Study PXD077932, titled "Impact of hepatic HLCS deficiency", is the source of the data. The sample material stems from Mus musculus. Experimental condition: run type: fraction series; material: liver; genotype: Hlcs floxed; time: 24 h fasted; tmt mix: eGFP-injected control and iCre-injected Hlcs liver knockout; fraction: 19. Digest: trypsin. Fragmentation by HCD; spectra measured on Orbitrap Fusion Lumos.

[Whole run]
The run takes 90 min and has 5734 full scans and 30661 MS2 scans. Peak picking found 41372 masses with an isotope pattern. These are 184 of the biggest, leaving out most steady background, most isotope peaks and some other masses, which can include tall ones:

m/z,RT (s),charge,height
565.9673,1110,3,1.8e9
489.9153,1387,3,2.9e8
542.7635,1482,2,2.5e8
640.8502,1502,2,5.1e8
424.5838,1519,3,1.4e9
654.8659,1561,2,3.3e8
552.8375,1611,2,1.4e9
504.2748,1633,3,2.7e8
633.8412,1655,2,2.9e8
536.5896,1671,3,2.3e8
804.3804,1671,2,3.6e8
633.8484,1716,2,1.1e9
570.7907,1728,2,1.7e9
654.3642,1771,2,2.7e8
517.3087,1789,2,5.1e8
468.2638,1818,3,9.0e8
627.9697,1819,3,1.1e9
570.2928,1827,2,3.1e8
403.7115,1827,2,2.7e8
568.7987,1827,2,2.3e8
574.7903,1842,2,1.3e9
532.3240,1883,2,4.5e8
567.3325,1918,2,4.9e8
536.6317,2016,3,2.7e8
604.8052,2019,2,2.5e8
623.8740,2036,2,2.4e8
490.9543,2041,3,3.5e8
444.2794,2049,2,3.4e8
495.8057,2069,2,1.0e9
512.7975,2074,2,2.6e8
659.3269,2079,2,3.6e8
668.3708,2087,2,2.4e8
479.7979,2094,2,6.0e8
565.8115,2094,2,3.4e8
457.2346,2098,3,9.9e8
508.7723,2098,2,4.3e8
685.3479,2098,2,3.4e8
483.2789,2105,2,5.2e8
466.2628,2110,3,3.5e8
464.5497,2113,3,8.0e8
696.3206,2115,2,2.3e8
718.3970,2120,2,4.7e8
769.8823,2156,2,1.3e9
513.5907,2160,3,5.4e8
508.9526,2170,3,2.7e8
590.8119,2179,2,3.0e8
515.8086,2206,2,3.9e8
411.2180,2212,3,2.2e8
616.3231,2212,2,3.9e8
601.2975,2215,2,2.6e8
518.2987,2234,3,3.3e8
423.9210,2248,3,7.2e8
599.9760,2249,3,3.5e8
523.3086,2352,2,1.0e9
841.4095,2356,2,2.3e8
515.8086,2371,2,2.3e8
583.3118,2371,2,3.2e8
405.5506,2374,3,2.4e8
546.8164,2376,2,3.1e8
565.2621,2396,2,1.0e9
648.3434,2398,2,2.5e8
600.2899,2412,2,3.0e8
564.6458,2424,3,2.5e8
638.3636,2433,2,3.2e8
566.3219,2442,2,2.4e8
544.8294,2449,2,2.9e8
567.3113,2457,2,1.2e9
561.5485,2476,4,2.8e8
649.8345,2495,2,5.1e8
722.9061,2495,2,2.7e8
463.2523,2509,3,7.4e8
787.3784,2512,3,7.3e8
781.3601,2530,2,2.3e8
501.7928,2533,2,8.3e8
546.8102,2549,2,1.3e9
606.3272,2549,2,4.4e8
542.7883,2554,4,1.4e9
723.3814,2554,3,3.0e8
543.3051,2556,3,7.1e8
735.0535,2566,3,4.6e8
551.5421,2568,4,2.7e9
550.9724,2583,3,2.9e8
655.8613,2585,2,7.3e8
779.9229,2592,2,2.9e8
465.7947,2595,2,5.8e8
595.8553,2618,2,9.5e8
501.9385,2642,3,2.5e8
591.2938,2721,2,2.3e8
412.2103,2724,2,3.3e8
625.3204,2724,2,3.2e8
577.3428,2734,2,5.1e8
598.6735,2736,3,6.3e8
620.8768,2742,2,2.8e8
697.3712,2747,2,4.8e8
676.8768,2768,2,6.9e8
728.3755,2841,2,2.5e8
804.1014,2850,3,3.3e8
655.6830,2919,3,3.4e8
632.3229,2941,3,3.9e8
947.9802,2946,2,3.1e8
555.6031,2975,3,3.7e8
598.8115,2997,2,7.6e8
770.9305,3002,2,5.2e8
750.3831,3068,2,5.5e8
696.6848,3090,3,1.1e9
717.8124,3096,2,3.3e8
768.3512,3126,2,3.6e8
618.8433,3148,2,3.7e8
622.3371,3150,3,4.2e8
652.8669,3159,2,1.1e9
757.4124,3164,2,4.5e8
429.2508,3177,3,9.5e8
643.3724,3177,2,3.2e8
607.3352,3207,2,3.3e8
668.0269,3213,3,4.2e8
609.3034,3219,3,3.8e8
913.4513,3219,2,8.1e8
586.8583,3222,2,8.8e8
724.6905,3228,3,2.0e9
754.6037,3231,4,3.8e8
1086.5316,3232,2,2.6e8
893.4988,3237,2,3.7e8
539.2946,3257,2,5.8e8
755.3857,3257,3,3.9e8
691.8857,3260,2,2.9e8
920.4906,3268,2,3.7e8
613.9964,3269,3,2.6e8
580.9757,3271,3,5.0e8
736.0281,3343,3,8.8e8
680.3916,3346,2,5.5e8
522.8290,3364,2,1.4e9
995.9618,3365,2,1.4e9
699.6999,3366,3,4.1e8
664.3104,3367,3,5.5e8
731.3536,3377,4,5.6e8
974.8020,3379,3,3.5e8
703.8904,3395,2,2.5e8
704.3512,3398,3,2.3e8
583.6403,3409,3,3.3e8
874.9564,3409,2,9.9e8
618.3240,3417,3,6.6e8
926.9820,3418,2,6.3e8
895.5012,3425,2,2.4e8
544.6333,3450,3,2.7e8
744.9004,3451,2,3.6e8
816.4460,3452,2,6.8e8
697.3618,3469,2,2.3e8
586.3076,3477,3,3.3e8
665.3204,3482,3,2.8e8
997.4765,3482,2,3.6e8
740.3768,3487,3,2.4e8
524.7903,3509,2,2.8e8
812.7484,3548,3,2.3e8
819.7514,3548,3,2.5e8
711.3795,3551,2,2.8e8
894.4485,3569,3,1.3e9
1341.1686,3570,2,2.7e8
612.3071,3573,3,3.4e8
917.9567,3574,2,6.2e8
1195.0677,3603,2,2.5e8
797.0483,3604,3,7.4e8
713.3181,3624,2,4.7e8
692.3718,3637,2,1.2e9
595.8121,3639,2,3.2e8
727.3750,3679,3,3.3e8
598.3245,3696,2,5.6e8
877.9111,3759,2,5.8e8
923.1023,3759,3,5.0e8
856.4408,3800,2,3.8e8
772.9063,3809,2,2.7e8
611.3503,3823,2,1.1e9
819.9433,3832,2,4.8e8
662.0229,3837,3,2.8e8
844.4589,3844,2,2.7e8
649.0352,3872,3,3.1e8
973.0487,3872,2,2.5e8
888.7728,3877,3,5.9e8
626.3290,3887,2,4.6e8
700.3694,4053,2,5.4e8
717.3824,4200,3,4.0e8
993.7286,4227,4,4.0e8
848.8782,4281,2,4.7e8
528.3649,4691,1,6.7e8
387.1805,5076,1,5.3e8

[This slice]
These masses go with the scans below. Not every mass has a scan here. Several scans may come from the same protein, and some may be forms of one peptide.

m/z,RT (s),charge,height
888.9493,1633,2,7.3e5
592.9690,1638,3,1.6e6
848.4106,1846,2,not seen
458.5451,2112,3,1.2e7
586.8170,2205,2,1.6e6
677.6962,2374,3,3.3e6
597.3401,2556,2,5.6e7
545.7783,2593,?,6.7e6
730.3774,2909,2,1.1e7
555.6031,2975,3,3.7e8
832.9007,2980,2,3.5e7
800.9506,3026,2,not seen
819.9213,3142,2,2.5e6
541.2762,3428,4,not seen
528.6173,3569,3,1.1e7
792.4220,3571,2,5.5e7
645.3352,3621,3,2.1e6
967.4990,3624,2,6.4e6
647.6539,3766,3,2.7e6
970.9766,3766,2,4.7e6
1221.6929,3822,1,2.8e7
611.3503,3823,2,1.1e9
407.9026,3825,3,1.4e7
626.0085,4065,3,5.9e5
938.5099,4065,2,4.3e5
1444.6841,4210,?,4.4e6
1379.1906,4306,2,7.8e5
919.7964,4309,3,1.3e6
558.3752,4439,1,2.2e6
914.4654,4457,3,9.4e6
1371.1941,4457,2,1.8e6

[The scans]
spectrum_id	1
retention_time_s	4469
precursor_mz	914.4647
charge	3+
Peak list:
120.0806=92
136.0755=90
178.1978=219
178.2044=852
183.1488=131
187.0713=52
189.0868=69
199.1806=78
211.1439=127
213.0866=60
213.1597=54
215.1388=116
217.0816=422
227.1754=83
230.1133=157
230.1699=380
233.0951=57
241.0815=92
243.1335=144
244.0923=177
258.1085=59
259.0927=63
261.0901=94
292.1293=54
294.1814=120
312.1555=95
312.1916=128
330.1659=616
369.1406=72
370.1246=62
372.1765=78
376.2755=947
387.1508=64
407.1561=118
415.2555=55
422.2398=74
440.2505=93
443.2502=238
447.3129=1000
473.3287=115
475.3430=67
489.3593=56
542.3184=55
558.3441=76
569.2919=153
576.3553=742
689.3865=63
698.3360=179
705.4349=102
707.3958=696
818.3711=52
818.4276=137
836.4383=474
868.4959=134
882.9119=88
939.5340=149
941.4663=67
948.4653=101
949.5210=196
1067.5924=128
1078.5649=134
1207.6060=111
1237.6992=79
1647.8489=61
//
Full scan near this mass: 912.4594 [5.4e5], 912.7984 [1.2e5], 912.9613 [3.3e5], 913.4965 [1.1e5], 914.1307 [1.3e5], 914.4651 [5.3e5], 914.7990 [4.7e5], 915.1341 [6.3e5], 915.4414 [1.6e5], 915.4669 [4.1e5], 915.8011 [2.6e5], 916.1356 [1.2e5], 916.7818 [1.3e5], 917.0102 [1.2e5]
Interpretation: SELLVDQYFPLTQEELEMEAK[TMT6plex] [99%]
Fragment assignments: immonium F 120.0806, immonium Y 136.0755, int. PL-28 183.1488, a_2 189.0868, int. LL-28 199.1806, int. PL 211.1439, int. LV 213.1597, int. LT 215.1388, b_2 217.0816, int. LL 227.1754, int. TQ 230.1133, intact tag 230.1699, int. EM-28 233.0951, int. EE-18 241.0815, int. EL 243.1335, int. DQ 244.0923, int. QE 258.1085, int. EE 259.0927, int. EM 261.0901, int. QY 292.1293, int. PLT-18 294.1814, b_3-18 312.1555, int. PLT 312.1916, b_3 330.1659, int. QEE-18 369.1406, int. EEL 372.1765, y_1 376.2755, int. QEE 387.1508, int. DQY 407.1561, a_4 415.2555, int. PLTQ 440.2505, b_4 443.2502, y_2 447.3129, b_5 542.3184, y_3-18 558.3441, int. PLTQE 569.2919, y_3 576.3553, y_4-18 689.3865, int. PLTQEE 698.3360, y_4 707.3958, y_5-18 818.4276, y_5 836.4383, b_8 948.4653, y_6 949.5210, y_7 1078.5649, y_8 1207.6060

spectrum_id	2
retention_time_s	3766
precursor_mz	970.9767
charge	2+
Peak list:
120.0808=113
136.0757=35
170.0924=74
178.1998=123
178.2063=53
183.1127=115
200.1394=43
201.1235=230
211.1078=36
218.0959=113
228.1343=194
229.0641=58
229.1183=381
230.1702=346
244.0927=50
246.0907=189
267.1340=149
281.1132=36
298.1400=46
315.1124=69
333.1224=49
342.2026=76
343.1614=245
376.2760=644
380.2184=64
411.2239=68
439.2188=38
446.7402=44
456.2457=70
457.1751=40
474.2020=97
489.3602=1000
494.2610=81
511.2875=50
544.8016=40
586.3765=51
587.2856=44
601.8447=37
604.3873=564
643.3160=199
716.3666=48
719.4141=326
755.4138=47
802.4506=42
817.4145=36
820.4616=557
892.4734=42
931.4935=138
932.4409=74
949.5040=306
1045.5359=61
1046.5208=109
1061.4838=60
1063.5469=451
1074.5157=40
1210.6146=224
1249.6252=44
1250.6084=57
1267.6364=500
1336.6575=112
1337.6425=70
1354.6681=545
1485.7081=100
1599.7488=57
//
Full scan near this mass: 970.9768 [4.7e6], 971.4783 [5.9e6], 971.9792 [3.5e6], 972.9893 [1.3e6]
Interpretation: IDINMSGFNETDDLK[TMT6plex] [99%]
Fragment assignments: immonium F 120.0808, int. IN-28 200.1394, a_2 201.1235, b_2-18 211.1078, int. NM-28 218.0959, int. IN 228.1343, b_2 229.1183, intact tag 230.1702, int. NE 244.0927, int. NM 246.0907, int. NMS-18 315.1124, int. NMS 333.1224, b_3 342.2026, int. DIN 343.1614, y_1 376.2760, b_4-17 439.2188, b_4 456.2457, int. DINM 474.2020, y_2 489.3602, y_3-18 586.3765, b_5 587.2856, y_3 604.3873, y_4 719.4141, y_5-18 802.4506, y_5 820.4616, y_6-18 931.4935, y_6 949.5040, y_7-18 1045.5359, y_7-17 1046.5208, y_7 1063.5469, y_8 1210.6146, y_9-18 1249.6252, y_9-17 1250.6084, y_9 1267.6364, y_10-18 1336.6575, y_10-17 1337.6425, y_10 1354.6681, y_11 1485.7081, y_12 1599.7488

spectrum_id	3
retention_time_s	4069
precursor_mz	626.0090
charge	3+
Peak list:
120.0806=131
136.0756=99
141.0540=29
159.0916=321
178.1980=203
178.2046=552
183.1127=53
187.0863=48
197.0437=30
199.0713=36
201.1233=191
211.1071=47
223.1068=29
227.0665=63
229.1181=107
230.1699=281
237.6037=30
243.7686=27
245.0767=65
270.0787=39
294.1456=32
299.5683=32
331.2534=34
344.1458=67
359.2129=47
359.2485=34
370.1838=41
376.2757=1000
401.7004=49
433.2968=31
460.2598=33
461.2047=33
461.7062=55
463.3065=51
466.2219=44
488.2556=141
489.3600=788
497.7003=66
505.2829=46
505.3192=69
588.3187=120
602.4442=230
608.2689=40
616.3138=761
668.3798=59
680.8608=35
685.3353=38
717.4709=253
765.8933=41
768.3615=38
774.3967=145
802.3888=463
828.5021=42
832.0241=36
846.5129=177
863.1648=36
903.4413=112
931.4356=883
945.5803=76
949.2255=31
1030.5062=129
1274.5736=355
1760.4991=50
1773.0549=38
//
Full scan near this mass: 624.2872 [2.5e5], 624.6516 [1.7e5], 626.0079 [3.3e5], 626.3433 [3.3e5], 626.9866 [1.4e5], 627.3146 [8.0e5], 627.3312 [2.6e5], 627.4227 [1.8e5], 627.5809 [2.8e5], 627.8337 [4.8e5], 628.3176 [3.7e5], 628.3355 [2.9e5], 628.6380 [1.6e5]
Interpretation: [TMT6plex]-EEQWEVEDLIK[TMT6plex] [99%]
Fragment assignments: immonium W 159.0916, int. EV-28 201.1233, int. EV-18 211.1071, int. ED-18 227.0665, int. EV 229.1181, intact tag 230.1699, int. ED 245.0767, int. VED 344.1458, b_1 359.2129, y_1-17 359.2485, y_1 376.2757, a_2 460.2598, b_2 488.2556, y_2 489.3600, a_3 588.3187, y_3 602.4442, b_3 616.3138, y_4 717.4709, a_4 774.3967, b_4 802.3888, y_5-18 828.5021, y_5 846.5129, a_5 903.4413, b_5 931.4356, y_6 945.5803, b_6 1030.5062, b_8 1274.5736

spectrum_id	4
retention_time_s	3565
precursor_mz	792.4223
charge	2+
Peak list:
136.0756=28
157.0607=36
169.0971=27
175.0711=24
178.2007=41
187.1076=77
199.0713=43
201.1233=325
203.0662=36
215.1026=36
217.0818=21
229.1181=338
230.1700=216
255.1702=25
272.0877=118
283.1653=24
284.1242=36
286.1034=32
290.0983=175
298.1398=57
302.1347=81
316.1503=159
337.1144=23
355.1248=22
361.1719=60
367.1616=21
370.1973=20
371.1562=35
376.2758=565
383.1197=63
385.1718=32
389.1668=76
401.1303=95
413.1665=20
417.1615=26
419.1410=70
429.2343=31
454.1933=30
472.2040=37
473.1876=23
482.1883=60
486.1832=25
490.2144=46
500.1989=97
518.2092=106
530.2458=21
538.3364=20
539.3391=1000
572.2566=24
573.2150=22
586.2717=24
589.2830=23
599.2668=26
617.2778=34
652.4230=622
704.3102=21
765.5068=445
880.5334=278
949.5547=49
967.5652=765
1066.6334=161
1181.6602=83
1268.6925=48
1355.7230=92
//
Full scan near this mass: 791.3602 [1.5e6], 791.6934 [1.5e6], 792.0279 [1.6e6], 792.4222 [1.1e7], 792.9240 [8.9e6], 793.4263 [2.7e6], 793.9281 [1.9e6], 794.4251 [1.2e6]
Interpretation: VESSDVSDLLYK[TMT6plex] [99%]
Fragment assignments: immonium Y 136.0756, int. SS-18 157.0607, int. VS-18 169.0971, int. SS 175.0711, int. VS 187.1076, int. ES-18 199.0713, a_2 201.1233, int. SD 203.0662, int. DV 215.1026, int. ES 217.0818, b_2 229.1181, intact tag 230.1700, int. SSD-18 272.0877, int. SDV-18 284.1242, int. SSD 290.0983, b_3-18 298.1398, int. SDV 302.1347, b_3 316.1503, y_1 376.2758, b_4-18 385.1718, int. SSDV 389.1668, int. DVSD 417.1615, int. ESSD 419.1410, int. SDLL 429.2343, a_5 490.2144, b_5-18 500.1989, b_5 518.2092, y_2 539.3391, a_6 589.2830, b_6-18 599.2668, b_6 617.2778, y_3 652.4230, b_7 704.3102, y_4 765.5068, y_5 880.5334, y_6-18 949.5547, y_6 967.5652, y_7 1066.6334, y_8 1181.6602, y_9 1268.6925, y_10 1355.7230

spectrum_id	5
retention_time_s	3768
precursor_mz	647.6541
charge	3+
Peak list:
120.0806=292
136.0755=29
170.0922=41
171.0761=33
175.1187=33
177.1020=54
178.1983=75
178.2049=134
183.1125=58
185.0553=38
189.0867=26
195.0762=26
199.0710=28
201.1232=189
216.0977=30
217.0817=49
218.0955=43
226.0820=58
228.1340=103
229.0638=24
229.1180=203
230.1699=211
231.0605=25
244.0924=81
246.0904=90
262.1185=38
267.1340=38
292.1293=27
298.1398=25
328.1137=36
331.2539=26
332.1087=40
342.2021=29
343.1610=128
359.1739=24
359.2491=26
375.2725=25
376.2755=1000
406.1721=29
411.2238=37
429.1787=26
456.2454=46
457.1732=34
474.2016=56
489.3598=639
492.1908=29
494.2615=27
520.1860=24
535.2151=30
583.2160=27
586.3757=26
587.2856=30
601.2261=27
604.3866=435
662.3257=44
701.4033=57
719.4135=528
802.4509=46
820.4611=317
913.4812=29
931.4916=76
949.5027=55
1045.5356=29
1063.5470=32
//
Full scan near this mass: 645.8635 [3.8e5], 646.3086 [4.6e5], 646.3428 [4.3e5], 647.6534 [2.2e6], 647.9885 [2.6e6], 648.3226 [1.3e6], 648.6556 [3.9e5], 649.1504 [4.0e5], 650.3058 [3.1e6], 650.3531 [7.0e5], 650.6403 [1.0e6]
Same neutral mass as scan 2, in a different charge state and at about the same time. Recurring here: that scan's b_5, y_1, y_2, y_3, y_4, y_5, y_6 and y_7.
Interpretation: IDINMSGFNETDDLK[TMT6plex] [99%]
Fragment assignments: immonium F 120.0806, int. TD-28 189.0867, int. TD-18 199.0710, a_2 201.1232, int. NE-28 216.0977, int. TD 217.0817, int. NM-28 218.0955, int. NE-18 226.0820, int. IN 228.1340, b_2 229.1180, intact tag 230.1699, int. DD 231.0605, int. NE 244.0924, int. NM 246.0904, int. FN 262.1185, int. SGF 292.1293, int. TDD 332.1087, b_3 342.2021, int. DIN 343.1610, int. INM 359.1739, y_1-17 359.2491, y_1 376.2755, int. SGFN 406.1721, b_4 456.2454, int. DINM 474.2016, y_2 489.3598, y_3-18 586.3757, b_5 587.2856, y_3 604.3866, y_4-18 701.4033, y_4 719.4135, y_5-18 802.4509, y_5 820.4611, y_6-18 931.4916, y_6 949.5027, y_7-18 1045.5356, y_7 1063.5470

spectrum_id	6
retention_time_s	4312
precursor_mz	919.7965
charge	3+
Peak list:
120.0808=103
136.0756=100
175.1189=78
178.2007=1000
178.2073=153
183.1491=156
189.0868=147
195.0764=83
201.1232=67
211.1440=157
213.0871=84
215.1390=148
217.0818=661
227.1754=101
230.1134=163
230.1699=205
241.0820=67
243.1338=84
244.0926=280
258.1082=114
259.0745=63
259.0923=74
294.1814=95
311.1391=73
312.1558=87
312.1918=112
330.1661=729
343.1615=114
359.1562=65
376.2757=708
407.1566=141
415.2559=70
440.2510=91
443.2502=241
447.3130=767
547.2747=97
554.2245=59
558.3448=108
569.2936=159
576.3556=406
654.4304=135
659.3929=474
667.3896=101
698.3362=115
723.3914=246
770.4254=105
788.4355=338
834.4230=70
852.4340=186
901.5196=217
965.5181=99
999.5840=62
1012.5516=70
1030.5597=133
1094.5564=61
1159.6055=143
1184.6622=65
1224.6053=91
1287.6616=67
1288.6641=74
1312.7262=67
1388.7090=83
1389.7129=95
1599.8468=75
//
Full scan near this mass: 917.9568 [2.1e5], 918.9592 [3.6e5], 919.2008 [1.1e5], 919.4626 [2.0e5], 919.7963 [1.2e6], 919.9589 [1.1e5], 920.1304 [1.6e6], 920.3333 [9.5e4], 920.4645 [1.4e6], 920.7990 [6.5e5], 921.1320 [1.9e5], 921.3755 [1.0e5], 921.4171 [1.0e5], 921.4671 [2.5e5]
Compared with scan 1, this peptide measures about 16.00 Da heavier. Recurring here: scan 1's b_2, b_3, b_4, y_1, y_2 and y_3. Moved by the same mass: that scan's y_4 to 723.3914, y_5 to 852.4340, y_6 to 965.5181, y_7 to 1094.5564.
Interpretation: SELLVDQYFPLTQEELEM[Oxidation]EAK[TMT6plex] [99%]
Fragment assignments: immonium F 120.0808, immonium Y 136.0756, int. PL-28 183.1491, a_2 189.0868, int. PL 211.1440, int. LT 215.1390, b_2 217.0818, int. LL 227.1754, int. TQ 230.1134, intact tag 230.1699, int. EE-18 241.0820, int. EL 243.1338, int. DQ 244.0926, int. QE 258.1082, int. EE 259.0923, int. PLT-18 294.1814, int. YF 311.1391, b_3-18 312.1558, int. PLT 312.1918, b_3 330.1661, int. VDQ 343.1615, int. TQE 359.1562, y_1 376.2757, int. DQY 407.1566, a_4 415.2559, int. PLTQ 440.2510, b_4 443.2502, y_2 447.3130, int. DQYF 554.2245, y_3-18 558.3448, int. PLTQE 569.2936, y_3 576.3556, y_4-64 659.3929, int. PLTQEE 698.3362, y_4 723.3914, y_5-64 788.4355, y_5-18 834.4230, y_5 852.4340, y_6-64 901.5196, y_6 965.5181, y_7-64 1030.5597, y_7 1094.5564, y_8-64 1159.6055, b_11-18 1287.6616, b_11-18+i 1288.6641, b_12-18 1388.7090, b_12-18+i 1389.7129

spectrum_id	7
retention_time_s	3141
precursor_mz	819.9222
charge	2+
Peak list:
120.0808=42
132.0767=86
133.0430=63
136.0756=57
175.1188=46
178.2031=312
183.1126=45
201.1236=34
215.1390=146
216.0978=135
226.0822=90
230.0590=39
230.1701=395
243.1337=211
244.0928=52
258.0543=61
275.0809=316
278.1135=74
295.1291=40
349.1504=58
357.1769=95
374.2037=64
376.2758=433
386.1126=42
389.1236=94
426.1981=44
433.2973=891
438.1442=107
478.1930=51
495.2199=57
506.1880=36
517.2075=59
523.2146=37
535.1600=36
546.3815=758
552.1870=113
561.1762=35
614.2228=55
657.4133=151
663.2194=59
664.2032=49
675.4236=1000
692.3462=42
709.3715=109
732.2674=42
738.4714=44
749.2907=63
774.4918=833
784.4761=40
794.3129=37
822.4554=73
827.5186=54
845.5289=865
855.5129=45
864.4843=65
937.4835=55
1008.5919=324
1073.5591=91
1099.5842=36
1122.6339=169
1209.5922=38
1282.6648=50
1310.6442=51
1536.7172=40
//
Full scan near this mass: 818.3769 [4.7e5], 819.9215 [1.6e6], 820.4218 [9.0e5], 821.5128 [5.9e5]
Interpretation: LENC[Carbamidomethyl]NYAVELGK[TMT6plex] [80%]; or IENC[Carbamidomethyl]NYAVELGK[TMT6plex] [20%]
I/L variants: identical fragment masses.
Fragment assignments for the first candidate: immonium C(cam) 133.0430, immonium Y 136.0756, a_2 215.1390, int. EN-28 216.0978, int. EN-18 226.0822, intact tag 230.1701, b_2 243.1337, int. EN 244.0928, int. NC[Carbamidomethyl] 275.0809, int. NY 278.1135, int. NYA 349.1504, b_3 357.1769, y_1 376.2758, int. NC[Carbamidomethyl]N 389.1236, y_2 433.2973, int. C[Carbamidomethyl]NY 438.1442, b_4 517.2075, y_3 546.3815, int. NC[Carbamidomethyl]NY 552.1870, b_5-17 614.2228, y_4-18 657.4133, y_4 675.4236, y_5 774.4918, b_6 794.3129, y_6-18 827.5186, y_6 845.5289, y_7 1008.5919, y_8 1122.6339, y_9 1282.6648

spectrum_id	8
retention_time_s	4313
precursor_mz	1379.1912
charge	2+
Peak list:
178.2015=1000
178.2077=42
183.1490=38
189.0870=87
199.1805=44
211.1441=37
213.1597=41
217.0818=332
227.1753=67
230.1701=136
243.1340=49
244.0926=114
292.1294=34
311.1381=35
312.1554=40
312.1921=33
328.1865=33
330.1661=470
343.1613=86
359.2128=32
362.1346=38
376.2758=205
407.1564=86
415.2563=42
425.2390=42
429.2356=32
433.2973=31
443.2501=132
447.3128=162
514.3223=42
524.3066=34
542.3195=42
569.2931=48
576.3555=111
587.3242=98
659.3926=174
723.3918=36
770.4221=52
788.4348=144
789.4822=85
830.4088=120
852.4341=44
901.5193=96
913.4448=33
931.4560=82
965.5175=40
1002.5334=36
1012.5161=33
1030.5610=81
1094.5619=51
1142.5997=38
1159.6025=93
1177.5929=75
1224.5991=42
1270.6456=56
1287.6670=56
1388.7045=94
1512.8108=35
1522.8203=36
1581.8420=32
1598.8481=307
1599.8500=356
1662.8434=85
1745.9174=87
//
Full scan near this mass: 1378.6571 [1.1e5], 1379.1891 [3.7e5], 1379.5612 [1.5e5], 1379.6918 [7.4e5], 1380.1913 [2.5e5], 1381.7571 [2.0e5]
The same neutral mass as scan 6, in a different charge state and at about the same time. Shared peaks include scan 6's b_4, y_1, y_2, y_3, y_4, y_5, y_6 and y_7.
Interpretation: SELLVDQYFPLTQEELEM[Oxidation]EAK[TMT6plex] [99%]
Fragment assignments: a_2 189.0870, b_2 217.0818, intact tag 230.1701, b_3-18 312.1554, int. PLT 312.1921, int. LVD 328.1865, b_3 330.1661, int. VDQ 343.1613, y_1 376.2758, int. DQY 407.1564, a_4 415.2563, b_4-18 425.2390, b_4 443.2501, y_2 447.3128, a_5 514.3223, b_5-18 524.3066, b_5 542.3195, int. PLTQE 569.2931, y_3 576.3555, y_4-64 659.3926, y_4 723.3918, y_5-64 788.4348, y_5 852.4341, y_6-64 901.5193, y_6 965.5175, y_7-64 1030.5610, y_7 1094.5619, y_8-64 1159.6025, b_11-18 1287.6670, b_12-18 1388.7045, y_12-64 1598.8481, y_12-64+i 1599.8500, y_12 1662.8434, y_13-64 1745.9174

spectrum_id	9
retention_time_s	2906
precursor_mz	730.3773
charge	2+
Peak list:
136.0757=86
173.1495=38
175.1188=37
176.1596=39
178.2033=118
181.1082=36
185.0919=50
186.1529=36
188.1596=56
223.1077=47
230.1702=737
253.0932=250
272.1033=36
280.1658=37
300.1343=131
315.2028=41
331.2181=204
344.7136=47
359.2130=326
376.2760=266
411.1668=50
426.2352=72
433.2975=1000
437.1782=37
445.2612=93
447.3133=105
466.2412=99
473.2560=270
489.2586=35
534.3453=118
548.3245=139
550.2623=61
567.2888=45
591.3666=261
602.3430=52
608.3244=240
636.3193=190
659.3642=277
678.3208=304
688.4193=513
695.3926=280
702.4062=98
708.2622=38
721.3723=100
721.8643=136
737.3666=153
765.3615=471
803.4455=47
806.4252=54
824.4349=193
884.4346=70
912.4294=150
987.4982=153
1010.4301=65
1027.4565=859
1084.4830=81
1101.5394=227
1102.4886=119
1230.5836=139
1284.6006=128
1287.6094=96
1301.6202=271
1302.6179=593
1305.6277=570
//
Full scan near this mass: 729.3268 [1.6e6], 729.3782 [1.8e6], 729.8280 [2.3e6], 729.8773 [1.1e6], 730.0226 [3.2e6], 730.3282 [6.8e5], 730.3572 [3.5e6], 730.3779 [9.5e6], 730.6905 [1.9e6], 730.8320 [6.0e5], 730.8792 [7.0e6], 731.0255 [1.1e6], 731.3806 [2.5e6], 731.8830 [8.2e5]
Interpretation: [TMT6plex]-ENYEFN[Deamidated]GK[TMT6plex] [99%]
Fragment assignments: immonium Y 136.0757, intact tag 230.1702, a_1 331.2181, b_1 359.2130, y_1 376.2760, y_2 433.2975, a_2 445.2612, b_2 473.2560, y_3 548.3245, a_3 608.3244, b_3 636.3193, y_4 695.3926, p-18(2+) 721.3723, p-17(2+) 721.8643, a_4 737.3666, b_4 765.3615, y_5-18 806.4252, y_5 824.4349, a_5 884.4346, b_5 912.4294, y_6 987.4982, b_6-17 1010.4301, b_6 1027.4565, b_7 1084.4830, y_7 1101.5394

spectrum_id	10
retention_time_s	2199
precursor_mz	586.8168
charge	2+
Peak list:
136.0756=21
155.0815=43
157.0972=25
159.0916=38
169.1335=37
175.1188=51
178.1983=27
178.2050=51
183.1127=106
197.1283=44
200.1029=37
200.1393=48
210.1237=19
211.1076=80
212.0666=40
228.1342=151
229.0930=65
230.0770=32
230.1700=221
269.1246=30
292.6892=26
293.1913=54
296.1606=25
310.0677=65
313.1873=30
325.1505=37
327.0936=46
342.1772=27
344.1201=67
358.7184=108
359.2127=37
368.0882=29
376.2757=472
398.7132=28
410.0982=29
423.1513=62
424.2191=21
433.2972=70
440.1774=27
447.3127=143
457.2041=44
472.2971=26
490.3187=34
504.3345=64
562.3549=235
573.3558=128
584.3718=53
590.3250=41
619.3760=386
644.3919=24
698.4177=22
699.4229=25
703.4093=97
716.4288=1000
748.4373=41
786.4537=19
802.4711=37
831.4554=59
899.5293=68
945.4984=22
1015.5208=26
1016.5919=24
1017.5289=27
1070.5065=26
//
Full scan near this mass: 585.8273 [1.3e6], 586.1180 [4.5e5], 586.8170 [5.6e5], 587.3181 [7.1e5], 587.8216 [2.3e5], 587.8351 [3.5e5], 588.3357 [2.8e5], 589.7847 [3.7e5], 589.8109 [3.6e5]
Interpretation: LNNDPGWK[TMT6plex] [99%]
Fragment assignments: int. PG 155.0815, immonium W 159.0916, a_2 200.1393, b_2-18 210.1237, b_2-17 211.1076, b_2 228.1342, int. NN 229.0930, int. ND 230.0770, intact tag 230.1700, b_3-17 325.1505, b_3 342.1772, int. NND 344.1201, y_4(2+) 358.7184, y_1 376.2757, b_4-17 440.1774, b_4 457.2041, y_2 562.3549, y_3 619.3760, y_4-18 698.4177, y_4 716.4288, y_5 831.4554, y_6 945.4984

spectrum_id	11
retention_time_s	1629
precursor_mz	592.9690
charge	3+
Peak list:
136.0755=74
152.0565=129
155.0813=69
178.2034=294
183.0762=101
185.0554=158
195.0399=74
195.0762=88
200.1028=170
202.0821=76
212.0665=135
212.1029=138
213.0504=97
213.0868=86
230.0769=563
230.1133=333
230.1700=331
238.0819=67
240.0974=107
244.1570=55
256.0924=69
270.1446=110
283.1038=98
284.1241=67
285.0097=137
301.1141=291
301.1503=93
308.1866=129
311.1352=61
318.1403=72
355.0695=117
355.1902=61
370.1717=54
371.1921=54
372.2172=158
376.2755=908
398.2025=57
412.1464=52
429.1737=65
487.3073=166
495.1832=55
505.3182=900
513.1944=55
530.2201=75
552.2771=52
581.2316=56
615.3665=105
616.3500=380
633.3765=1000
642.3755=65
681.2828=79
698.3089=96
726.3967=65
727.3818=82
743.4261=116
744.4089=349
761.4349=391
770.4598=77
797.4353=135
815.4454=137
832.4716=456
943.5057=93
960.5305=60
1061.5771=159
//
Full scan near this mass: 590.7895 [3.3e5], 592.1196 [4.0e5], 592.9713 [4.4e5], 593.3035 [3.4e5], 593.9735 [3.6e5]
Interpretation: DNAQTSVTQAQQEK[TMT6plex] [99%]
Fragment assignments: int. AQ 200.1028, a_2 202.0821, b_2-18 212.0665, int. QT-18 212.1029, b_2-17 213.0504, b_2 230.0769, int. QT 230.1133, intact tag 230.1700, y_2-18(2+) 244.1570, b_3-18 283.1038, b_3 301.1141, int. AQT 301.1503, y_3-18(2+) 308.1866, y_4-18(2+) 372.2172, y_1 376.2755, b_4-17 412.1464, b_4 429.1737, y_2-18 487.3073, y_2 505.3182, b_5-17 513.1944, b_5 530.2201, y_3-18 615.3665, y_3-17 616.3500, y_3 633.3765, b_7-18 698.3089, y_4-18 743.4261, y_4-17 744.4089, y_4 761.4349, y_5-17 815.4454, y_5 832.4716, y_6-17 943.5057, y_6 960.5305, y_7 1061.5771

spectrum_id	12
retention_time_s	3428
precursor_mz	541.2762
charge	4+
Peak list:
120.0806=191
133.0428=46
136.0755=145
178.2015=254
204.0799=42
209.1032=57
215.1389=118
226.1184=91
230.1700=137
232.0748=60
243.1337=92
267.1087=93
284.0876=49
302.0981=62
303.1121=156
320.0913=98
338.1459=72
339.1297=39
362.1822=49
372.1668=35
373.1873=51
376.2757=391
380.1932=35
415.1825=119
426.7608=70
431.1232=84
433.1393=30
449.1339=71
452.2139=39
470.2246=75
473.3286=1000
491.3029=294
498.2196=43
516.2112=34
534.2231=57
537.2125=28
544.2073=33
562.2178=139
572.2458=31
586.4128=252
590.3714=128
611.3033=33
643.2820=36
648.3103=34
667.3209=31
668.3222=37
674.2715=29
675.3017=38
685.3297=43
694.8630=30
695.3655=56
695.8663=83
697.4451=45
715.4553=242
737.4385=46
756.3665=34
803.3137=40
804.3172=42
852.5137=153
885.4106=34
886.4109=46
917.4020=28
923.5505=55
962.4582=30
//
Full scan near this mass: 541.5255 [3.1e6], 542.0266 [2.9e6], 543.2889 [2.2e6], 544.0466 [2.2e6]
Interpretation: IEGDM[Oxidation]IVC[Carbamidomethyl]AAYAHELPK[TMT6plex] [99%]
Fragment assignments: immonium C(cam) 133.0428, immonium Y 136.0755, int. C[Carbamidomethyl]A-28 204.0799, int. AH 209.1032, a_2 215.1389, intact tag 230.1700, int. C[Carbamidomethyl]A 232.0748, b_2 243.1337, int. HE 267.1087, int. EGD-18 284.0876, int. EGD 302.0981, int. C[Carbamidomethyl]AA 303.1121, int. GDM[Oxidation] 320.0913, int. AHE 338.1459, int. HEL-18 362.1822, int. YAH 372.1668, int. IVC[Carbamidomethyl] 373.1873, y_1 376.2757, int. HEL 380.1932, b_4 415.1825, y_5(2+) 426.7608, int. EGDM[Oxidation] 449.1339, y_2 473.3286, b_5-64 498.2196, a_5 534.2231, b_5-18 544.2073, b_5 562.2178, y_3 586.4128, b_6-64 611.3033, b_6 675.3017, y_10(2+) 694.8630, y_4-18 697.4451, y_4 715.4553, b_7-18 756.3665, y_5 852.5137, y_6 923.5505

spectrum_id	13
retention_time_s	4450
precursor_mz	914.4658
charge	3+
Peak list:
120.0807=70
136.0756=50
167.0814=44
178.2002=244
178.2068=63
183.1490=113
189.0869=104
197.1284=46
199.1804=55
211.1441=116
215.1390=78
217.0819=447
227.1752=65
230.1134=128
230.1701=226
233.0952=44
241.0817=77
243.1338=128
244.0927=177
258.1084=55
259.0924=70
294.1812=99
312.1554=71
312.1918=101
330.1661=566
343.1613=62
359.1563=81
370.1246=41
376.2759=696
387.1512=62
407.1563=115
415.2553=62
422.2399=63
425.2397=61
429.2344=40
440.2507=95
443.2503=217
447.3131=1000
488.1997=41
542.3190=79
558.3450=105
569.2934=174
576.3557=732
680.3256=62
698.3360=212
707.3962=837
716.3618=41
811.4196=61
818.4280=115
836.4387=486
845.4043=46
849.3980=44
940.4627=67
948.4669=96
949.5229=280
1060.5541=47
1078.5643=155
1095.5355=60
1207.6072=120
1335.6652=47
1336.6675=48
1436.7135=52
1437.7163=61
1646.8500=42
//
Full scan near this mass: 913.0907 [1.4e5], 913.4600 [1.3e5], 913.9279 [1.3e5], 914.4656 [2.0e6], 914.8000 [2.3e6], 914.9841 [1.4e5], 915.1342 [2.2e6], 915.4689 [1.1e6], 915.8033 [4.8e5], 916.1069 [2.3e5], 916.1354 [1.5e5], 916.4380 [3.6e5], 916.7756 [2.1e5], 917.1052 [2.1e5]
The same precursor as scan 1 and at about the same time. Shared peaks include scan 1's y_1, y_2, y_3, y_4, y_5, y_6, y_7 and y_8.
Interpretation: SELLVDQYFPLTQEELEMEAK[TMT6plex] [99%]
Fragment assignments: immonium F 120.0807, immonium Y 136.0756, int. PL-28 183.1490, a_2 189.0869, int. LT-18 197.1284, int. LL-28 199.1804, int. PL 211.1441, int. LT 215.1390, b_2 217.0819, int. LL 227.1752, int. TQ 230.1134, intact tag 230.1701, int. EE-18 241.0817, int. EL 243.1338, int. DQ 244.0927, int. QE 258.1084, int. EE 259.0924, int. PLT-18 294.1812, b_3-18 312.1554, int. PLT 312.1918, b_3 330.1661, int. VDQ 343.1613, int. TQE 359.1563, y_1 376.2759, int. QEE 387.1512, int. DQY 407.1563, a_4 415.2553, b_4-18 425.2397, int. PLTQ 440.2507, b_4 443.2503, y_2 447.3131, int. TQEE 488.1997, b_5 542.3190, y_3-18 558.3450, int. PLTQE 569.2934, y_3 576.3557, int. PLTQEE 698.3360, y_4 707.3962, y_5-18 818.4280, y_5 836.4387, b_8 948.4669, y_6 949.5229, y_7-18 1060.5541, y_7 1078.5643, b_9 1095.5355, y_8 1207.6072, y_9 1335.6652, y_9+i 1336.6675, y_10 1436.7135, y_10+i 1437.7163, y_12 1646.8500

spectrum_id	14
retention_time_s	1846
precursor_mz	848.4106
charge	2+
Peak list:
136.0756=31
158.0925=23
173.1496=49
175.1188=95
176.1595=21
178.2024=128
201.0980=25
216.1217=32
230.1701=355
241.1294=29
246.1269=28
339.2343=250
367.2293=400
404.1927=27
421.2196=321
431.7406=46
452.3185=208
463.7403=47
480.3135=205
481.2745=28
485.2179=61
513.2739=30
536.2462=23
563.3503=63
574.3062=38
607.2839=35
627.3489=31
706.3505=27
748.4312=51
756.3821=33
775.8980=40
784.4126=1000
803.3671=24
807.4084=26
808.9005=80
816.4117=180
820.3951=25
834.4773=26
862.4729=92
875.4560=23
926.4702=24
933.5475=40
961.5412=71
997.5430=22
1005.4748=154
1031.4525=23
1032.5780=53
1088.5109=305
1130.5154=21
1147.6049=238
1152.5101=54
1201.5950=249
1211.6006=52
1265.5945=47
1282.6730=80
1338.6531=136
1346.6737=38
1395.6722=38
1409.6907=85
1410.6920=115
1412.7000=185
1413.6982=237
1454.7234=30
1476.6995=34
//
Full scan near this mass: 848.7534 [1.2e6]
Interpretation: [TMT6plex]-HIM[Oxidation]GQNVADYM[Oxidation]R [99%]
Fragment assignments: immonium Y 136.0756, y_1-17 158.0925, y_1 175.1188, intact tag 230.1701, a_1 339.2343, b_1 367.2293, y_3-64 421.2196, a_2 452.3185, b_6(2+) 463.7403, b_2 480.3135, y_3 485.2179, b_7(2+) 513.2739, y_4-64 536.2462, b_3-64 563.3503, y_5-64 607.2839, b_3 627.3489, y_6-64 706.3505, b_5-64 748.4312, p-64(2+) 816.4117, y_7-64 820.3951, b_6-64 862.4729, b_6 926.4702, b_7-64 961.5412, y_9-64 1005.4748, b_8-64 1032.5780, b_9-64 1147.6049, y_10-64 1152.5101, b_9 1211.6006, y_11-64 1265.5945

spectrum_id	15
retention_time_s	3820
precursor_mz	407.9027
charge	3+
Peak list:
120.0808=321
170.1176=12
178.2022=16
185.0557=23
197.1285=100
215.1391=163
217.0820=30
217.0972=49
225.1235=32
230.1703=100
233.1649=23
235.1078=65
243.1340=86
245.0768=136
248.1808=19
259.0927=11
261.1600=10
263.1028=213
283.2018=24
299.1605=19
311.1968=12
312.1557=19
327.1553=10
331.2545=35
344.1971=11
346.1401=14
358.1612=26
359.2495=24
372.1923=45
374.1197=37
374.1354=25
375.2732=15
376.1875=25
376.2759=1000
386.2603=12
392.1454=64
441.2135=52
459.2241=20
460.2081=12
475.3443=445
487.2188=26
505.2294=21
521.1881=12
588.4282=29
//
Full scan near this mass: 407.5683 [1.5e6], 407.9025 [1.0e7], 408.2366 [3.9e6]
Interpretation: ELFDELVK[TMT6plex] [99%]
Fragment assignments: immonium F 120.0808, a_2 215.1391, int. DE-28 217.0820, b_2-18 225.1235, intact tag 230.1703, int. LF-28 233.1649, int. FD-28 235.1078, b_2 243.1340, int. DE 245.0768, int. LF 261.1600, int. FD 263.1028, int. DEL 358.1612, y_1-17 359.2495, b_3-18 372.1923, int. FDE-18 374.1354, int. LFD 376.1875, y_1 376.2759, int. FDE 392.1454, y_2 475.3443, b_4-18 487.2188, b_4 505.2294, y_3 588.4282

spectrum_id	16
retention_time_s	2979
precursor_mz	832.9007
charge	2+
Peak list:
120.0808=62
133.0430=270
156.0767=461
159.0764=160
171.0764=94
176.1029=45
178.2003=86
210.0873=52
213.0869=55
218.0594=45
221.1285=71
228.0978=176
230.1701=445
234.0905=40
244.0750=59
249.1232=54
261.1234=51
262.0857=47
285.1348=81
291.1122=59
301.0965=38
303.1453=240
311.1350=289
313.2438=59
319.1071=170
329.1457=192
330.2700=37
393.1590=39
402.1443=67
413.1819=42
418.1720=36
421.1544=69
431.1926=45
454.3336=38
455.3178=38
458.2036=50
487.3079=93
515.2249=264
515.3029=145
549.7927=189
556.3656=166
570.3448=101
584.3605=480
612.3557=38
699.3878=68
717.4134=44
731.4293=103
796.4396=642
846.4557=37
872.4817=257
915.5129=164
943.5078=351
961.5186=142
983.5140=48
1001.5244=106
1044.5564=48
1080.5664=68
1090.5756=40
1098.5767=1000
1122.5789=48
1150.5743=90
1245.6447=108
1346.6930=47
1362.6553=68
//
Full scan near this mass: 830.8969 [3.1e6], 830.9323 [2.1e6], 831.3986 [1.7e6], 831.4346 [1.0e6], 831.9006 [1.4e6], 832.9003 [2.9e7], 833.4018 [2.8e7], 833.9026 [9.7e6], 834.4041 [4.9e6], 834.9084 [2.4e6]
Interpretation: TGC[Carbamidomethyl]TFPEK[TMT6plex]PDFH [99%]
Fragment assignments: immonium F 120.0808, immonium C(cam) 133.0430, y_1 156.0767, b_2 159.0764, int. PD 213.0869, int. GC[Carbamidomethyl] 218.0594, int. TF-28 221.1285, intact tag 230.1701, int. C[Carbamidomethyl]T-28 234.0905, int. C[Carbamidomethyl]T-18 244.0750, int. TF 249.1232, int. C[Carbamidomethyl]T 262.0857, y_2-18 285.1348, a_3 291.1122, b_3-18 301.0965, y_2 303.1453, b_3 319.1071, b_4-18 402.1443, y_3 418.1720, int. K[TMT6plex]P 455.3178, int. EK[TMT6plex] 487.3079, y_4 515.2249, y_7(2+) 549.7927, int. K[TMT6plex]PD 570.3448, int. PEK[TMT6plex] 584.3605, int. EK[TMT6plex]PD 699.3878, int. K[TMT6plex]PDF 717.4134, int. FPEK[TMT6plex] 731.4293, int. PEK[TMT6plex]PD 796.4396, y_5 872.4817, int. PEK[TMT6plex]PDF 943.5078, y_6-18 983.5140, y_6 1001.5244, y_7-18 1080.5664, y_7 1098.5767, a_8 1122.5789, b_8 1150.5743, y_8 1245.6447, y_9 1346.6930, b_10 1362.6553

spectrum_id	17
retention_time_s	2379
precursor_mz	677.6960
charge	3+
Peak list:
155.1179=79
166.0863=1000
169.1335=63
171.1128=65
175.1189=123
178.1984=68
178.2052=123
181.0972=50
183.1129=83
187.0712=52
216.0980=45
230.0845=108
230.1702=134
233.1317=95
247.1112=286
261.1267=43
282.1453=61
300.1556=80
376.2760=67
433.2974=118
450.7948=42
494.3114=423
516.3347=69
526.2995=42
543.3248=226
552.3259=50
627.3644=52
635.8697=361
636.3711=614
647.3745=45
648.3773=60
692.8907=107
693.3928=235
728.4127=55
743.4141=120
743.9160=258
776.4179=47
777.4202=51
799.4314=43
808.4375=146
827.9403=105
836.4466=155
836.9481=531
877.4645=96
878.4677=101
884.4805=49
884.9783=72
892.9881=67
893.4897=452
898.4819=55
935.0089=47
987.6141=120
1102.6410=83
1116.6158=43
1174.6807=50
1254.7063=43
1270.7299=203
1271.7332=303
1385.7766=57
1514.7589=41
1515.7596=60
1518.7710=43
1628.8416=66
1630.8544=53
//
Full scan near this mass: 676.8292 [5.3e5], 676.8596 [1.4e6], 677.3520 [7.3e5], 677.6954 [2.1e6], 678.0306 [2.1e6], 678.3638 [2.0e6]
Interpretation: VM[Oxidation]LGETNPADSK[TMT6plex]PGTIR [99%]
Fragment assignments: y_1 175.1189, b_2-64 183.1129, intact tag 230.1702, b_2 247.1112, int. LGE-18 282.1453, int. LGE 300.1556, y_6(2+) 450.7948, y_7(2+) 494.3114, y_5-17 526.2995, y_5 543.3248, y_10(2+) 635.8697, y_11(2+) 692.8907, int. PADSK[TMT6plex] 728.4127, y_12(2+) 743.4141, y_14-17(2+) 827.9403, y_14(2+) 836.4466, y_15-17(2+) 884.4805, y_15-17(2+)+i 884.9783, y_15(2+) 892.9881, y_7 987.6141, y_8 1102.6410, y_10 1270.7299, y_10+i 1271.7332

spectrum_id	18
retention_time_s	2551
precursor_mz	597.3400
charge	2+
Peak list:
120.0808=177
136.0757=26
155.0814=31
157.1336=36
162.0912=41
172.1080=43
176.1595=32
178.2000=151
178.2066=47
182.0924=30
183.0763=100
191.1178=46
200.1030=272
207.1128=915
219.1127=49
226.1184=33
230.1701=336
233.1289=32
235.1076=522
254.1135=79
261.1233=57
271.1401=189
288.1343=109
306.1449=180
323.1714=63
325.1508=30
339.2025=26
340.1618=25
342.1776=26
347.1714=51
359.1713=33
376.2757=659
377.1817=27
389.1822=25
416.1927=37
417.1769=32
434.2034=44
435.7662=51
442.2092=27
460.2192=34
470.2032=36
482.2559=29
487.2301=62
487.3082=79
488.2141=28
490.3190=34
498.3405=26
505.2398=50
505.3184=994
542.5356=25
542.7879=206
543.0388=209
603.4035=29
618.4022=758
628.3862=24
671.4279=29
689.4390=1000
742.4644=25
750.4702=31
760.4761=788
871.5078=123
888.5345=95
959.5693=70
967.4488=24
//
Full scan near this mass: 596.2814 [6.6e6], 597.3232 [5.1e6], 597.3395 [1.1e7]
Interpretation: SFAQAAIEK[TMT6plex] [99%]
Fragment assignments: immonium F 120.0808, int. AQ-28 172.1080, int. FA-28 191.1178, int. AQ 200.1030, a_2 207.1128, int. FA 219.1127, intact tag 230.1701, b_2 235.1076, int. AQA 271.1401, b_3-18 288.1343, b_3 306.1449, int. AQAA 342.1776, int. FAQ 347.1714, y_1 376.2757, b_4-18 416.1927, b_4-17 417.1769, b_4 434.2034, y_6-18(2+) 435.7662, b_5-18 487.2301, y_2-18 487.3082, b_5-17 488.2141, b_5 505.2398, y_2 505.3184, y_3 618.4022, y_4-18 671.4279, y_4 689.4390, y_5-18 742.4644, y_5 760.4761, y_6-17 871.5078, y_6 888.5345, y_7 959.5693

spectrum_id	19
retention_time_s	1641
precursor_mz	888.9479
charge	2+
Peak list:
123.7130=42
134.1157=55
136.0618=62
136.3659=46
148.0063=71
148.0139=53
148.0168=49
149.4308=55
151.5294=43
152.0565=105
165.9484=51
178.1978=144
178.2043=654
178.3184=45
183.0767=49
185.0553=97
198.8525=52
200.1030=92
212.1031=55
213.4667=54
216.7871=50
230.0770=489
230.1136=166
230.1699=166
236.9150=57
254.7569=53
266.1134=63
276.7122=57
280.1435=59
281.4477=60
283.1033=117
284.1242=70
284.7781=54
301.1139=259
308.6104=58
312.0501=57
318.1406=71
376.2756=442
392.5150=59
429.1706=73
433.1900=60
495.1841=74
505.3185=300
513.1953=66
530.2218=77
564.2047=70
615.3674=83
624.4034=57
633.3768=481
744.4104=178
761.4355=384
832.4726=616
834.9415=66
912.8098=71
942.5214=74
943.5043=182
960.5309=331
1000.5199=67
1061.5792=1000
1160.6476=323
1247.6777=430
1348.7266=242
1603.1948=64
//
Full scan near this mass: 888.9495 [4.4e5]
The same neutral mass as scan 11, at another charge and at about the same time. Recurring here: scan 11's b_5, y_1, y_2, y_3, y_4, y_5, y_6 and y_7.
Interpretation: DNAQTSVTQAQQEK[TMT6plex] [99%]
Fragment assignments: int. AQ 200.1030, int. QT-18 212.1031, b_2 230.0770, int. QT 230.1136, intact tag 230.1699, b_3-18 283.1033, b_3 301.1139, y_1 376.2756, b_4 429.1706, y_2 505.3185, b_5-17 513.1953, b_5 530.2218, y_3-18 615.3674, y_3 633.3768, y_4-17 744.4104, y_4 761.4355, y_5 832.4726, y_6-18 942.5214, y_6-17 943.5043, y_6 960.5309, y_7 1061.5792, y_8 1160.6476, y_9 1247.6777, y_10 1348.7266

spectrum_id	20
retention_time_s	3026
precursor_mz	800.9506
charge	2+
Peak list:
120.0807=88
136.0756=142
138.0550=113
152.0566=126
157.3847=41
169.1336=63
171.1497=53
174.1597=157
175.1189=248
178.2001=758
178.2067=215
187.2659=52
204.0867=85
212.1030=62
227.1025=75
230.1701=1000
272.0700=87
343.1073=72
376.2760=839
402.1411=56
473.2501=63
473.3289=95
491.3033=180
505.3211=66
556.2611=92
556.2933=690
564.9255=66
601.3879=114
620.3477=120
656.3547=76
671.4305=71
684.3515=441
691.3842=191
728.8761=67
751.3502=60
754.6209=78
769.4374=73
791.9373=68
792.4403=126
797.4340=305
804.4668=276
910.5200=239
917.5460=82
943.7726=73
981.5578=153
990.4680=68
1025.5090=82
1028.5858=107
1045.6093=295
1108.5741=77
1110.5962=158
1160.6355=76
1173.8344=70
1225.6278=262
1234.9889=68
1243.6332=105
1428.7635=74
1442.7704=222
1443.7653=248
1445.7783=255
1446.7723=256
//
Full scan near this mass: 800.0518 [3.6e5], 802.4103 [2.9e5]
Interpretation: [TMT6plex]-PNDQILAEDK[TMT6plex] [99%]
Fragment assignments: intact tag 230.1701, y_1 376.2760, y_2 491.3033, b_3 556.2933, y_3 620.3477, a_4 656.3547, b_4 684.3515, y_4 691.3842, a_5 769.4374, p-17(2+) 792.4403, b_5 797.4340, y_5 804.4668, b_6 910.5200, y_6 917.5460, b_7 981.5578, y_7-17 1028.5858, y_7 1045.6093, b_8 1110.5962, y_8 1160.6355, b_9 1225.6278

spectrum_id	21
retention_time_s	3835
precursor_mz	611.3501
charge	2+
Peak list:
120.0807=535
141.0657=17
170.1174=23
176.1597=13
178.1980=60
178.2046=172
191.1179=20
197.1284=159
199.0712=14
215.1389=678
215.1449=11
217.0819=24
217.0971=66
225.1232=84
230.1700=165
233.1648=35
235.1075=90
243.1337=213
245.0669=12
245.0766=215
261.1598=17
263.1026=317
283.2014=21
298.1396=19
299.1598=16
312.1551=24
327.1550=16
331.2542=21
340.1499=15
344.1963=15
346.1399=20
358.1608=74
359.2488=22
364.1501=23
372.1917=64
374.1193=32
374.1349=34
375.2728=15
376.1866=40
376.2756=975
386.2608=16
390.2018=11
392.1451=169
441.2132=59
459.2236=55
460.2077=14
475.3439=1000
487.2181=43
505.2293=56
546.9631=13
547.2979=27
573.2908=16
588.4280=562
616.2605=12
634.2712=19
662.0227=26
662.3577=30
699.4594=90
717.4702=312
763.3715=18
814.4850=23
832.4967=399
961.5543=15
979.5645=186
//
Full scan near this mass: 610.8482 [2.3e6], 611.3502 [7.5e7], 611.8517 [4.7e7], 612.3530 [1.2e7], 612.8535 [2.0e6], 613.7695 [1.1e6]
Same neutral mass as scan 15, in a different charge state and at about the same time. The peaks in common include scan 15's b_2, b_4, y_1, y_2 and y_3.
Interpretation: ELFDELVK[TMT6plex] [99%]
Fragment assignments: immonium F 120.0807, a_2 215.1389, int. DE-28 217.0819, b_2-18 225.1232, intact tag 230.1700, int. LF-28 233.1648, int. FD-28 235.1075, b_2 243.1337, int. DE 245.0766, int. LF 261.1598, int. FD 263.1026, int. DEL-18 340.1499, int. DEL 358.1608, y_1-17 359.2488, b_3-18 372.1917, int. FDE-18 374.1349, int. LFD 376.1866, y_1 376.2756, b_3 390.2018, int. FDE 392.1451, y_2 475.3439, b_4-18 487.2181, b_4 505.2293, y_3 588.4280, b_5-18 616.2605, b_5 634.2712, y_4-18 699.4594, y_4 717.4702, y_5-18 814.4850, y_5 832.4967, y_6-18 961.5543, y_6 979.5645

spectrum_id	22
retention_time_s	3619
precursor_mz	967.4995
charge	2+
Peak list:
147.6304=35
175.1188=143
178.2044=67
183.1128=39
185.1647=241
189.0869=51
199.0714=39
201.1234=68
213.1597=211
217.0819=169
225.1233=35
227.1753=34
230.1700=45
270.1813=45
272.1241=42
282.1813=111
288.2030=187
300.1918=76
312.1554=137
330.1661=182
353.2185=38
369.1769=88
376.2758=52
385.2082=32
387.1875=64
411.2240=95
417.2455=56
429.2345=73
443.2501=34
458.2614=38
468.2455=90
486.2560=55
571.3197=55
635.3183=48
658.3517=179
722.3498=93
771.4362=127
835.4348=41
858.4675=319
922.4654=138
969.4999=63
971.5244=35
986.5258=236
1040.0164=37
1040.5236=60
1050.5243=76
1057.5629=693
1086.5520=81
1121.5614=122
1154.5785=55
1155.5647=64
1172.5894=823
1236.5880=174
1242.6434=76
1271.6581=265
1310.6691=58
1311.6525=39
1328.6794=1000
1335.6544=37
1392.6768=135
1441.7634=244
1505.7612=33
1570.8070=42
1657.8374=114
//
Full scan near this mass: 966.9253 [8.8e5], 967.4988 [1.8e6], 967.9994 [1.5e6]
Interpretation: VLSELGVDAQSLSAM[Oxidation]EIR [99%]
Fragment assignments: y_1 175.1188, a_2 185.1647, b_2 213.1597, int. LGV 270.1813, int. GVD 272.1241, b_3-18 282.1813, y_2 288.2030, b_3 300.1918, int. LSE-18 312.1554, int. LSE 330.1661, int. LGVD 385.2082, int. SELG 387.1875, b_4-18 411.2240, y_3 417.2455, b_4 429.2345, int. LSEL 443.2501, y_5-64 571.3197, y_5 635.3183, y_6-64 658.3517, y_6 722.3498, y_7-64 771.4362, y_7 835.4348, y_8-64 858.4675, y_8 922.4654, y_9-64 986.5258, y_9 1050.5243, y_10-64 1057.5629, y_10 1121.5614, y_11-64 1172.5894, y_11 1236.5880, y_12-64 1271.6581, y_13-64 1328.6794, y_12 1335.6544, y_13 1392.6768, y_14-64 1441.7634, y_14 1505.7612, y_15-64 1570.8070, y_16-64 1657.8374

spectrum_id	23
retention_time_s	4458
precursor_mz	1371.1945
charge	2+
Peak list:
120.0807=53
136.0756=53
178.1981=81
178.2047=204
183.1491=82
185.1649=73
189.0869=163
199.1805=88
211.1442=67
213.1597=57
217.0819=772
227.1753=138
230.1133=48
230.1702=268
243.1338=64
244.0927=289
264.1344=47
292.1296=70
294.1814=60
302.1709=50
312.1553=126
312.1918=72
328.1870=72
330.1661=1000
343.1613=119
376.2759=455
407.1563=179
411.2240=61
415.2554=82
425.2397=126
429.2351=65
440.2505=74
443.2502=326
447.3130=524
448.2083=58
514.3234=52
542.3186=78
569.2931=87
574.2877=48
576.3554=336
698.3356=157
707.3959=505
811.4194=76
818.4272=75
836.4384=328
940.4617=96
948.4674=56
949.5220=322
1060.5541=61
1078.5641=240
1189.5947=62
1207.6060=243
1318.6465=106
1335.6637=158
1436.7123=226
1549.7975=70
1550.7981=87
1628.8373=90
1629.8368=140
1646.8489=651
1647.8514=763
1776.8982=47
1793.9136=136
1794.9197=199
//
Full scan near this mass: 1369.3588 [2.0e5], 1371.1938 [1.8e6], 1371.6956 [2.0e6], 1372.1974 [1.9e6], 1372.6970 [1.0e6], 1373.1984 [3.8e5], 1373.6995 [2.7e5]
Same neutral mass as scan 13, in a different charge state and at about the same time. Shared peaks include that scan's y_4, y_5, y_6, y_7, y_8, y_9, y_10 and y_12.
Interpretation: SELLVDQYFPLTQEELEMEAK[TMT6plex] [99%]
Fragment assignments: immonium F 120.0807, immonium Y 136.0756, int. PL-28 183.1491, int. LV-28 185.1649, a_2 189.0869, int. LL-28 199.1805, int. PL 211.1442, int. LV 213.1597, b_2 217.0819, int. LL 227.1753, int. TQ 230.1133, intact tag 230.1702, int. EL 243.1338, int. DQ 244.0927, int. QY-28 264.1344, int. QY 292.1296, int. PLT-18 294.1814, a_3 302.1709, b_3-18 312.1553, int. PLT 312.1918, int. LVD 328.1870, b_3 330.1661, int. VDQ 343.1613, y_1 376.2759, int. DQY 407.1563, a_4 415.2554, b_4-18 425.2397, int. PLTQ 440.2505, b_4 443.2502, y_2 447.3130, a_5 514.3234, b_5 542.3186, int. PLTQE 569.2931, y_3 576.3554, int. PLTQEE 698.3356, y_4 707.3959, y_5-18 818.4272, y_5 836.4384, b_8 948.4674, y_6 949.5220, y_7-18 1060.5541, y_7 1078.5641, y_8-18 1189.5947, y_8 1207.6060, y_9-17 1318.6465, y_9 1335.6637, y_10 1436.7123, y_11 1549.7975, y_11+i 1550.7981, y_12-18 1628.8373, y_12-17 1629.8368, y_12 1646.8489, y_12+i 1647.8514, y_13-17 1776.8982, y_13 1793.9136, y_13+i 1794.9197

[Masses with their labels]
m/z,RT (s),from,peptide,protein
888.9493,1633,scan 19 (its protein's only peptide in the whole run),DNAQTSVTQAQQEK[TMT6plex],Numa1 (rests on one peptide)
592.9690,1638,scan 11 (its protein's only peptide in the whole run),DNAQTSVTQAQQEK[TMT6plex],Numa1 (rests on one peptide)
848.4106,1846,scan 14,[TMT6plex]-HIM[Oxidation]GQNVADYM[Oxidation]R,Rpl5
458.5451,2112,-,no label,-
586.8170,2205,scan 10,LNNDPGWK[TMT6plex],Xrn2
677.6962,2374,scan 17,VM[Oxidation]LGETNPADSK[TMT6plex]PGTIR,Nme2 (or a close relative)
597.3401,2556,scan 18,SFAQAAIEK[TMT6plex],Iars2
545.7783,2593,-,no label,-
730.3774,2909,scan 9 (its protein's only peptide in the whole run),[TMT6plex]-ENYEFN[Deamidated]GK[TMT6plex],Slc27a2 (rests on one peptide)
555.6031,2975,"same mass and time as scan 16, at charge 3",TGC[Carbamidomethyl]TFPEK[TMT6plex]PDFH,Adk
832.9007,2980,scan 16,TGC[Carbamidomethyl]TFPEK[TMT6plex]PDFH,Adk
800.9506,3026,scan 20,[TMT6plex]-PNDQILAEDK[TMT6plex],Adk
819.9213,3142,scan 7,LENC[Carbamidomethyl]NYAVELGK[TMT6plex] (I or L uncertain),Pls3 (or a close relative)
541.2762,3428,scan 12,IEGDM[Oxidation]IVC[Carbamidomethyl]AAYAHELPK[TMT6plex],Rpl5
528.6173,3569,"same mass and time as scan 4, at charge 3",VESSDVSDLLYK[TMT6plex],Psmb8
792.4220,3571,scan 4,VESSDVSDLLYK[TMT6plex],Psmb8
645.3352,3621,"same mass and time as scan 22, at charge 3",VLSELGVDAQSLSAM[Oxidation]EIR,Iars2
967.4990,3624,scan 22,VLSELGVDAQSLSAM[Oxidation]EIR,Iars2
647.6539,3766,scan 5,IDINMSGFNETDDLK[TMT6plex],Pls3
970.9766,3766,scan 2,IDINMSGFNETDDLK[TMT6plex],Pls3
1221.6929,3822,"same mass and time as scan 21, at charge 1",ELFDELVK[TMT6plex],Adk
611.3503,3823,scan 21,ELFDELVK[TMT6plex],Adk
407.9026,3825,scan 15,ELFDELVK[TMT6plex],Adk
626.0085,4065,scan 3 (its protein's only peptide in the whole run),[TMT6plex]-EEQWEVEDLIK[TMT6plex],Edem2 (rests on one peptide)
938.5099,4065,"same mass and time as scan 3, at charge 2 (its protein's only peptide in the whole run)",[TMT6plex]-EEQWEVEDLIK[TMT6plex],Edem2 (rests on one peptide)
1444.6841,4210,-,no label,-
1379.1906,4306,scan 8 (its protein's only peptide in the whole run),SELLVDQYFPLTQEELEM[Oxidation]EAK[TMT6plex],Plin2 (rests on one peptide)
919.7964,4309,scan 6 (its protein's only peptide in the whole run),SELLVDQYFPLTQEELEM[Oxidation]EAK[TMT6plex],Plin2 (rests on one peptide)
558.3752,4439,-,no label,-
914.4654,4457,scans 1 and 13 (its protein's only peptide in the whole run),SELLVDQYFPLTQEELEMEAK[TMT6plex],Plin2 (rests on one peptide)
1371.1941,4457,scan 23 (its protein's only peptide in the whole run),SELLVDQYFPLTQEELEMEAK[TMT6plex],Plin2 (rests on one peptide)

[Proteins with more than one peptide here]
- Scans 2, 5 and 7: 2 peptides of Plastin-3 (Pls3, Q99K51). These scans cover residues 321-335 and 460-471 of its 630 residues. 1 of the peptides could also come from a close relative.
- Scans 12 and 14: 2 peptides of Large ribosomal subunit protein uL18 (Rpl5, P47962). These scans cover residues 69-85 and 198-209 of its 297 residues.
- Scans 15, 16, 20 and 21: 3 peptides of Adenosine kinase (Adk, P55264). These scans cover residues 51-60, 63-70 and 350-361 of its 361 residues.
- Scans 18 and 22: 2 peptides of Isoleucine--tRNA ligase, mitochondrial (Iars2, Q8BIJ6). These scans cover residues 164-181 and 186-194 of its 1012 residues.